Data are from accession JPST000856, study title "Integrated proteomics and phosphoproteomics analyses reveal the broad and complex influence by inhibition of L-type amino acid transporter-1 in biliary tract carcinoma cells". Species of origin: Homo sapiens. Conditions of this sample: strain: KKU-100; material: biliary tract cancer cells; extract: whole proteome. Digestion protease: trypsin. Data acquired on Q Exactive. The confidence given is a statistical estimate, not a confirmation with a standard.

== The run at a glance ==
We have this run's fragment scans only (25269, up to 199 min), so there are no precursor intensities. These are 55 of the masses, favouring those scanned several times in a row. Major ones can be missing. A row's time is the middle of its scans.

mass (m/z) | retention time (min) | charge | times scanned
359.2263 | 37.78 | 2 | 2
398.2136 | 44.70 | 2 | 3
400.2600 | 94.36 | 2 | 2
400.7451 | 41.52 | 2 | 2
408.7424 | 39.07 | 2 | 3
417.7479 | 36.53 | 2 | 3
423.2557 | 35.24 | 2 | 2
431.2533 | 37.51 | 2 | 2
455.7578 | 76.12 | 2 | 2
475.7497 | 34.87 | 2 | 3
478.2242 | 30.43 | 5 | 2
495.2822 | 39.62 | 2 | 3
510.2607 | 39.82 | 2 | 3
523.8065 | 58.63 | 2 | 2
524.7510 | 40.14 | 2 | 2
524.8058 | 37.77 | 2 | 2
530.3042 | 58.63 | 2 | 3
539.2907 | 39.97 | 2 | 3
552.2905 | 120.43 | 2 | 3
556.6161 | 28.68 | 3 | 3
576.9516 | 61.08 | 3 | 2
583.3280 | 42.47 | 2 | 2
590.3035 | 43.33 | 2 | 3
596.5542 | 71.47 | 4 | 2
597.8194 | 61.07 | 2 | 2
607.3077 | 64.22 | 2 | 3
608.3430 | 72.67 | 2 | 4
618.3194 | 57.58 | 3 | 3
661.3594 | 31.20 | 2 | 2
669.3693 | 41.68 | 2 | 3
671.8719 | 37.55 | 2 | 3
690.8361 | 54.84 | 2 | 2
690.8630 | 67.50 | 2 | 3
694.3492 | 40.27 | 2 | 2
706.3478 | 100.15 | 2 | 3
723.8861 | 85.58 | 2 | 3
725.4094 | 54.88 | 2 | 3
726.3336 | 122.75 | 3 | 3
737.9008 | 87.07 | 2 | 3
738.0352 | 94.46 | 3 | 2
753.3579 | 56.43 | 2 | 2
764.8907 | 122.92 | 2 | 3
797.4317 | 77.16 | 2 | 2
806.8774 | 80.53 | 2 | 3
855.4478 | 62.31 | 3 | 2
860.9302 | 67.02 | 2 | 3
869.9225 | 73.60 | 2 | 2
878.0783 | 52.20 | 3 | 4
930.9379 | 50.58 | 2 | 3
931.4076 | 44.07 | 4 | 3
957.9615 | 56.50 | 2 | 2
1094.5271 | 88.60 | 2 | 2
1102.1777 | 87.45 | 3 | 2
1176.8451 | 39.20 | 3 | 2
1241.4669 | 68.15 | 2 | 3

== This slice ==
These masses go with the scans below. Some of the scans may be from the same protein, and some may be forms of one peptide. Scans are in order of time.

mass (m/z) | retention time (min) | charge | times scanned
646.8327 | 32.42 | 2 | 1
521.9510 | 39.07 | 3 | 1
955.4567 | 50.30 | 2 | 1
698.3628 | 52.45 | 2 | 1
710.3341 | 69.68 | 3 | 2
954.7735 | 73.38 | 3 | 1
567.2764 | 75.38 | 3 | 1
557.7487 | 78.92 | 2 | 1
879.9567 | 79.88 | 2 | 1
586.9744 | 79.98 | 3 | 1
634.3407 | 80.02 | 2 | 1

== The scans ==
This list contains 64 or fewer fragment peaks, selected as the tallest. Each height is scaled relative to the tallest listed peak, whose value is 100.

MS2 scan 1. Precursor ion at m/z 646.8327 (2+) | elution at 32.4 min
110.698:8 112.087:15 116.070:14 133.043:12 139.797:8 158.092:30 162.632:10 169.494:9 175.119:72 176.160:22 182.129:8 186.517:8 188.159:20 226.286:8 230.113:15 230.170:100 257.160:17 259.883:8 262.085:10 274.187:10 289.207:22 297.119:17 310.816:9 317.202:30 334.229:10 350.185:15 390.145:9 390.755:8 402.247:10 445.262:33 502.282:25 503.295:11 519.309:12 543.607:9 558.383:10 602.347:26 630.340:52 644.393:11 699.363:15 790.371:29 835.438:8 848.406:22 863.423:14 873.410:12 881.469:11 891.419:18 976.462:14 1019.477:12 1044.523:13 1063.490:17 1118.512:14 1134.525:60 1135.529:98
Candidate: [TMT6plex]-SQGQC[Carbamidomethyl]TQVR
Conf.: 99%
Annotated peaks: 112.087 = immonium R-NH3, 133.043 = immonium C(cam), 158.092 = y1-NH3, 175.119 = y1, 230.170 = tag ion, 257.160 = y2-NH3, 274.187 = y2, 289.207 = a1, 317.202 = b1, 390.145 = int(QC[Carbamidomethyl]T), 402.247 = y3, 445.262 = b2, 502.282 = b3, 503.295 = y4, 602.347 = a4, 630.340 = b4, 790.371 = b5, 848.406 = y7, 863.423 = a6, 873.410 = b6-H2O, 891.419 = b6, 976.462 = y8, 1019.477 = b7

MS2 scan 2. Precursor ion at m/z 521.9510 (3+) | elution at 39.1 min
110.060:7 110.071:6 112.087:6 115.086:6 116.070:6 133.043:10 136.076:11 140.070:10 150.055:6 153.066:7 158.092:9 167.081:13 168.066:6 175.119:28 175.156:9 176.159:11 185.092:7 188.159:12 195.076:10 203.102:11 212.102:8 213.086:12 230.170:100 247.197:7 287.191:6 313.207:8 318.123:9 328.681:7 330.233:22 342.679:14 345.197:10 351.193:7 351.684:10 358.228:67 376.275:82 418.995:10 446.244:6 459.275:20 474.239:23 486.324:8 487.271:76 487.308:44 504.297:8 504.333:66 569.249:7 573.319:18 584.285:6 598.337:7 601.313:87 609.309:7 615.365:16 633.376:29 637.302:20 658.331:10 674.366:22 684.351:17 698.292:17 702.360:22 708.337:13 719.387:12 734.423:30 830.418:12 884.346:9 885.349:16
Candidate: [TMT6plex]-QENTQTEQK[TMT6plex]
Conf.: 99%
Annotated peaks: 230.170 = tag ion, 330.233 = a1, 358.228 = b1, 376.275 = y1, 459.275 = a2, 486.324 = y2-H2O, 487.271 = b2, 487.308 = y2-NH3, 504.333 = y2, 573.319 = a3, 584.285 = b3-NH3, 601.313 = b3, 615.365 = y3-H2O, 633.376 = y3, 674.366 = a4, 684.351 = b4-H2O, 702.360 = b4, 734.423 = y4, 830.418 = b5

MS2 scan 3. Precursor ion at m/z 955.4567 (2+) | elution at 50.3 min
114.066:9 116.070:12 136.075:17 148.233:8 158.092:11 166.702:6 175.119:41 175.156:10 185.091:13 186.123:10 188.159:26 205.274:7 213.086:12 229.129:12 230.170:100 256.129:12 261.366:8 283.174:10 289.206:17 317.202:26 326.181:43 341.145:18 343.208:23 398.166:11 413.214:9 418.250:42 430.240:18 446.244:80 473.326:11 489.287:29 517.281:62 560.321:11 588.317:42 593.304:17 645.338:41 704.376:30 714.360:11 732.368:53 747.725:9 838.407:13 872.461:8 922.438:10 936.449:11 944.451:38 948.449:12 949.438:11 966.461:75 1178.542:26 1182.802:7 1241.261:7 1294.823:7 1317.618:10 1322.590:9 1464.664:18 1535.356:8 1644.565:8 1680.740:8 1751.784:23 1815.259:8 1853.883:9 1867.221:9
Candidate: [TMT6plex]-SEAAGSPDQGSTYSPAR
Conf.: 99%
Annotated peaks: 136.075 = immonium Y, 158.092 = y1-NH3, 175.119 = y1, 185.091 = int(SP), 213.086 = int(PD), 229.129 = y2-NH3, 230.170 = tag ion, 256.129 = int(SPA), 289.206 = a1, 317.202 = b1, 326.181 = y3-NH3, 341.145 = int(PDQ), 343.208 = y3, 398.166 = int(PDQG), 413.214 = y4-NH3, 418.250 = a2, 430.240 = y4, 446.244 = b2, 489.287 = a3, 517.281 = b3, 560.321 = a4, 588.317 = b4, 593.304 = y5, 645.338 = b5, 704.376 = a6, 714.360 = b6-H2O, 732.368 = b6, 838.407 = y8, 944.451 = b8, 948.449 = y9-H2O, 949.438 = y9-NH3, 966.461 = y9, 1178.542 = y11, 1317.618 = b12, 1322.590 = y13, 1464.664 = y15

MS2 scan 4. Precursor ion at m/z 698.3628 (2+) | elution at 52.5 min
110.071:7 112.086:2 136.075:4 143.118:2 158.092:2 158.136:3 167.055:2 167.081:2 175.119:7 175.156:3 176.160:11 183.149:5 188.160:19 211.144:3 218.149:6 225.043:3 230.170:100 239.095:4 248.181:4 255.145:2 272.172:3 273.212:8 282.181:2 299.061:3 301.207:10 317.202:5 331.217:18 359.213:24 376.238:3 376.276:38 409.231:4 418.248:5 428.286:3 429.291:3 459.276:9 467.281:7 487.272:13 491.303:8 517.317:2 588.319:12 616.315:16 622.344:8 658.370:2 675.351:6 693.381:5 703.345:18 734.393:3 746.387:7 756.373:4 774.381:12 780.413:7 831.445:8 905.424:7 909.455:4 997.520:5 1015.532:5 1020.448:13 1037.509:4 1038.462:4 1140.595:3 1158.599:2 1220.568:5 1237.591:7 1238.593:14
Candidate: [TMT6plex]-EQESAMDK[TMT6plex]
Conf.: 99%
Annotated peaks: 230.170 = tag ion, 331.217 = a1, 359.213 = b1, 376.276 = y1, 459.276 = a2, 487.272 = b2, 491.303 = y2, 588.319 = a3, 616.315 = b3, 622.344 = y3, 675.351 = a4, 693.381 = y4, 703.345 = b4, 746.387 = a5, 756.373 = b5-H2O, 774.381 = b5, 780.413 = y5, 905.424 = b6, 909.455 = y6, 1020.448 = b7, 1037.509 = y7

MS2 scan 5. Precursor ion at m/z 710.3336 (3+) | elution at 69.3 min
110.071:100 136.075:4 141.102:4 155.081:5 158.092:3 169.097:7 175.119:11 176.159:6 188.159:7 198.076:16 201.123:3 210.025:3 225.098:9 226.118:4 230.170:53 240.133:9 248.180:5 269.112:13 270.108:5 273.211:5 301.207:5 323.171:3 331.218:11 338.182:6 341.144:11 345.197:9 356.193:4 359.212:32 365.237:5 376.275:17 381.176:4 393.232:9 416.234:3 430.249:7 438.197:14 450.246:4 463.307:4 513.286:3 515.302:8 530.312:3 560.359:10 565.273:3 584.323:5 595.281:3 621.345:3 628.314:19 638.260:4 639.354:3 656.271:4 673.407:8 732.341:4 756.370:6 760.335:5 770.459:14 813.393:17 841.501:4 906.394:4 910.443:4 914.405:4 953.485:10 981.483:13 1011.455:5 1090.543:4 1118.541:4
Candidate: [TMT6plex]-EPGDQGPAHPPGADMSHSL
Conf.: 99%
Annotated peaks: 110.071 = immonium H, 201.123 = y2-H2O, 226.118 = int(GPA), 230.170 = tag ion, 270.108 = int(PGD), 323.171 = int(PPGA), 331.218 = a1, 338.182 = y3-H2O, 341.144 = int(PGAD), 356.193 = y3, 359.212 = b1, 438.197 = int(PPGAD), 513.286 = b3, 628.314 = b4, 756.370 = b5, 760.335 = y7, 813.393 = b6, 910.443 = b7, 914.405 = y9, 953.485 = a8, 981.483 = b8, 1011.455 = y10, 1090.543 = a9, 1118.541 = b9

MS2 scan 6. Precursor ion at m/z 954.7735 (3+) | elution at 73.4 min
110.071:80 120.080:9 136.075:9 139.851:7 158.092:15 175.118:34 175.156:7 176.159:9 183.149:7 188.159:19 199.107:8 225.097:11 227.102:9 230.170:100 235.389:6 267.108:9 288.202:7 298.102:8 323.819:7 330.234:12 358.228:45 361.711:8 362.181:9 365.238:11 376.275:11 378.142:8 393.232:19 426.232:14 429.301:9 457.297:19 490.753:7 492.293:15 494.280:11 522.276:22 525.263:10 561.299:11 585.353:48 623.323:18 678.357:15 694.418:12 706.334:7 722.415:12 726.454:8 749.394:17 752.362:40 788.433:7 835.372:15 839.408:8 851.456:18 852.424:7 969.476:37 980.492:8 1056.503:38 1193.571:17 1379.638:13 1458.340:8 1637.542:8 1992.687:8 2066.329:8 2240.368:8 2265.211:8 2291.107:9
Candidate: [TMT6plex]-QVQHEESTEGEADHSGYAGELGFR
Conf.: 99%
Annotated peaks: 110.071 = immonium H, 120.080 = immonium F, 136.075 = immonium Y, 158.092 = y1-NH3, 175.118 = y1, 225.097 = int(HS), 230.170 = tag ion, 267.108 = int(HE), 330.234 = a1, 358.228 = b1, 361.711 = b4 2+, 362.181 = y3-NH3, 426.232 = b5 2+, 429.301 = a2, 457.297 = b2, 490.753 = b6 2+, 492.293 = y4, 525.263 = b7-H2O 2+, 585.353 = b3, 678.357 = y6, 694.418 = a4, 722.415 = b4, 749.394 = y7, 835.372 = b13 2+, 851.456 = b5, 969.476 = y9, 980.492 = b6, 1056.503 = y10, 1193.571 = y11, 1379.638 = y13

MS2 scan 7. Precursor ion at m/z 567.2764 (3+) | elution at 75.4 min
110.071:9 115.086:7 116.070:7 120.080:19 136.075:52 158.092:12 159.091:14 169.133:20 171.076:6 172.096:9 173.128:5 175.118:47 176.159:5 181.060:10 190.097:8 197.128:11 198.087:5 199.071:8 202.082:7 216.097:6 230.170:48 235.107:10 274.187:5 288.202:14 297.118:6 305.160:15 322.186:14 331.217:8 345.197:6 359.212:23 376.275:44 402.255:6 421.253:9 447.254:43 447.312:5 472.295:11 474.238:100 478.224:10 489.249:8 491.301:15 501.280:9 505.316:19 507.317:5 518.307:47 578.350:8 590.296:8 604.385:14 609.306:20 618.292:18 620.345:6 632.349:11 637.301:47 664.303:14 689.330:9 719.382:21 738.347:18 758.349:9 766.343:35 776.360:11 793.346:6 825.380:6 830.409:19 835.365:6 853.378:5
Candidate: [TMT6plex]-EDYESQSNPVFR
Conf.: 99%
Annotated peaks: 120.080 = immonium F, 136.075 = immonium Y, 158.092 = y1-NH3, 169.133 = int(PV-CO), 175.118 = y1, 197.128 = int(PV), 198.087 = int(SQ-H2O), 202.082 = int(SN), 216.097 = int(SQ), 230.170 = tag ion, 305.160 = y2-NH3, 322.186 = y2, 331.217 = a1, 359.212 = b1, 421.253 = y3, 474.238 = b2, 501.280 = y4-NH3, 518.307 = y4, 609.306 = a3, 632.349 = y5, 637.301 = b3, 719.382 = y6, 738.347 = a4, 766.343 = b4, 825.380 = a5, 830.409 = y7-NH3, 835.365 = b5-H2O, 853.378 = b5

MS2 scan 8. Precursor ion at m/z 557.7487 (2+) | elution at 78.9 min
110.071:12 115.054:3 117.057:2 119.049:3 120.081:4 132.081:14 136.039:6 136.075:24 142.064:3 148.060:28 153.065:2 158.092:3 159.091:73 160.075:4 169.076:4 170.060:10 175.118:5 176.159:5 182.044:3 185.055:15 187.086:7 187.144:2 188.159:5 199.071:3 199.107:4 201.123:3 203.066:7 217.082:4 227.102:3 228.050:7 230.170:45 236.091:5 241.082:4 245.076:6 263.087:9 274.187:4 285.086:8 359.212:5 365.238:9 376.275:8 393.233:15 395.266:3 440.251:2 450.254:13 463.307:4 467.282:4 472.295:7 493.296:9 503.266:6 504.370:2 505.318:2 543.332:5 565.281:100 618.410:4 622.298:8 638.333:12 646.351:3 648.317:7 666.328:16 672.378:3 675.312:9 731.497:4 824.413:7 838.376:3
Candidate: [TMT6plex]-YGDTWDE
Conf.: 99%
Annotated peaks: 136.075 = immonium Y, 148.060 = y1, 159.091 = immonium W, 199.071 = int(DT-H2O), 217.082 = int(DT), 230.170 = tag ion, 245.076 = y2-H2O, 263.087 = y2, 365.238 = a1, 393.233 = b1, 450.254 = b2, 565.281 = b3, 638.333 = a4, 648.317 = b4-H2O, 666.328 = b4

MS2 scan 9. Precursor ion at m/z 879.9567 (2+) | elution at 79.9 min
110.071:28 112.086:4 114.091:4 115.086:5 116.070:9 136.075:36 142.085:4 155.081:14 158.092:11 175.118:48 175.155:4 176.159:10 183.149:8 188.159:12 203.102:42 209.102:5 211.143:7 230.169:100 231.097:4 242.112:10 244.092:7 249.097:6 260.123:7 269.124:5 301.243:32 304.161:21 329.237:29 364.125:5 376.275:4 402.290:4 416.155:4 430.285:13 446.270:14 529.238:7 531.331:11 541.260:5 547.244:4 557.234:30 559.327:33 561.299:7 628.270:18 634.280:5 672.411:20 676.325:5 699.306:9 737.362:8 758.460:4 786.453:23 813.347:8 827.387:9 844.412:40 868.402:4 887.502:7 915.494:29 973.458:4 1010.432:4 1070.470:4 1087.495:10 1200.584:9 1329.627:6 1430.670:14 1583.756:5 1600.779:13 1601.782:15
Candidate: [TMT6plex]-VTELNEPLSNEER
Conf.: 99%
Annotated peaks: 112.086 = immonium R-NH3, 158.092 = y1-NH3, 175.118 = y1, 183.149 = int(PL-CO), 203.102 = int(TE-CO), 211.143 = int(PL), 230.169 = tag ion, 231.097 = int(TE), 244.092 = int(NE), 301.243 = a1, 304.161 = y2, 329.237 = b1, 402.290 = a2, 430.285 = b2, 529.238 = y4-H2O, 531.331 = a3, 541.260 = int(PLSNE), 547.244 = y4, 559.327 = b3, 634.280 = y5, 672.411 = b4, 758.460 = a5, 786.453 = b5, 827.387 = y7-NH3, 844.412 = y7, 887.502 = a6, 915.494 = b6, 973.458 = y8, 1070.470 = y9-NH3, 1087.495 = y9, 1200.584 = y10, 1329.627 = y11, 1430.670 = y12

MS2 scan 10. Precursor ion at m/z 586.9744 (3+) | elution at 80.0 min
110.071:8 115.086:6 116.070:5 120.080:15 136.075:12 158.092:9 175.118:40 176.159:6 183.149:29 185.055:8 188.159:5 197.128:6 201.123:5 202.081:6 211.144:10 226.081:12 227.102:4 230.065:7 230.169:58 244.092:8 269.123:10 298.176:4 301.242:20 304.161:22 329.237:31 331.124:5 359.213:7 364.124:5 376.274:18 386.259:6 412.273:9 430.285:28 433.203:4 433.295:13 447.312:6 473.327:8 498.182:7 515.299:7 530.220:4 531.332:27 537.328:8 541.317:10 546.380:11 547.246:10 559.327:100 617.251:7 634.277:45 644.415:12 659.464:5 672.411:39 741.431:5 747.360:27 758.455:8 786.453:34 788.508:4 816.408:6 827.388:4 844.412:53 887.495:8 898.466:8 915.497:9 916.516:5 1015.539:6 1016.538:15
Same neutral mass as scan 9, at another charge and at about the same time. The peaks in common include that scan's b4, b5, b6, y1, y2, y4, y5 and y7.
Candidate: [TMT6plex]-VTELNEPLSNEER
Conf.: 99%
Annotated peaks: 158.092 = y1-NH3, 175.118 = y1, 183.149 = int(PL-CO), 201.123 = int(LS), 202.081 = int(SN), 211.144 = int(PL), 226.081 = int(NE-H2O), 227.102 = int(EP), 230.169 = tag ion, 244.092 = int(NE), 298.176 = int(PLS), 301.242 = a1, 304.161 = y2, 329.237 = b1, 331.124 = int(SNE), 412.273 = b2-H2O, 430.285 = b2, 433.203 = y3, 530.220 = y4-NH3, 531.332 = a3, 541.317 = b3-H2O, 547.246 = y4, 559.327 = b3, 617.251 = y5-NH3, 634.277 = y5, 644.415 = a4, 672.411 = b4, 747.360 = y6, 758.455 = a5, 786.453 = b5, 827.388 = y7-NH3, 844.412 = y7, 887.495 = a6, 898.466 = b6-NH3, 915.497 = b6

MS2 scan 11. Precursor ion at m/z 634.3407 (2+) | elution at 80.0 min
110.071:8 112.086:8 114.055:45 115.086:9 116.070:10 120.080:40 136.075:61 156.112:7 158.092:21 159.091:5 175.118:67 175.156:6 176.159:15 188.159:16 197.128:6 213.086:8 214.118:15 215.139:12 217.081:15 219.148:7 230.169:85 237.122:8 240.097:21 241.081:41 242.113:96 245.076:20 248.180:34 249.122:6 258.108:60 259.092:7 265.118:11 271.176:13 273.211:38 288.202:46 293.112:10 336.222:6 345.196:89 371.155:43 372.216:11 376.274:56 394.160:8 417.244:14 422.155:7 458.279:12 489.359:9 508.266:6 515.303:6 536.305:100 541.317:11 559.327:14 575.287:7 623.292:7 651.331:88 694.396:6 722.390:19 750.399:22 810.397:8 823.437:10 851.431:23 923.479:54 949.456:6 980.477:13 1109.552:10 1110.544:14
Candidate: [TMT6plex]-N[Deamidated]ITYEELR
Conf.: 99%
Annotated peaks: 112.086 = immonium R-NH3, 136.075 = immonium Y, 158.092 = y1-NH3, 175.118 = y1, 230.169 = tag ion, 271.176 = y2-NH3, 288.202 = y2, 345.196 = b1, 394.160 = int(TYE), 417.244 = y3, 422.155 = int(YEE), 458.279 = b2, 541.317 = b3-H2O, 559.327 = b3, 694.396 = a4, 722.390 = b4, 810.397 = y6, 823.437 = a5, 851.431 = b5, 923.479 = y7, 980.477 = b6

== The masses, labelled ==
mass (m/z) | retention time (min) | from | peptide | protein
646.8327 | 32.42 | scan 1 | [TMT6plex]-SQGQC[Carbamidomethyl]TQVR | RPS28
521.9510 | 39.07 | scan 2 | [TMT6plex]-QENTQTEQK[TMT6plex] | KIF5B
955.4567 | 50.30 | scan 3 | [TMT6plex]-SEAAGSPDQGSTYSPAR | CLCC1
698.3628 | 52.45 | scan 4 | [TMT6plex]-EQESAMDK[TMT6plex] | GTF3C1
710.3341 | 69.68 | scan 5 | [TMT6plex]-EPGDQGPAHPPGADMSHSL | MRPS2
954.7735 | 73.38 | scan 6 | [TMT6plex]-QVQHEESTEGEADHSGYAGELGFR | UFD1
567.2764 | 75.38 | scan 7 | [TMT6plex]-EDYESQSNPVFR | CLCC1
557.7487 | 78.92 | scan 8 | [TMT6plex]-YGDTWDE | OCIAD1
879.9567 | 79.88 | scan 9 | [TMT6plex]-VTELNEPLSNEER | YWHAG
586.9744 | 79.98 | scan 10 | [TMT6plex]-VTELNEPLSNEER | YWHAG
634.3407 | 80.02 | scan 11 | [TMT6plex]-N[Deamidated]ITYEELR | OCIAD1

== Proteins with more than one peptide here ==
- Scans 3 and 7: 2 peptides of Chloride channel CLIC-like protein 1 (CLCC1, Q96S66). These scans cover residues 87-98 and 519-535 of its 551 residues.
- Scans 8 and 11: 2 peptides of OCIA domain-containing protein 1 (OCIAD1, Q9NX40). These scans cover residues 196-203 and 239-245 of its 245 residues.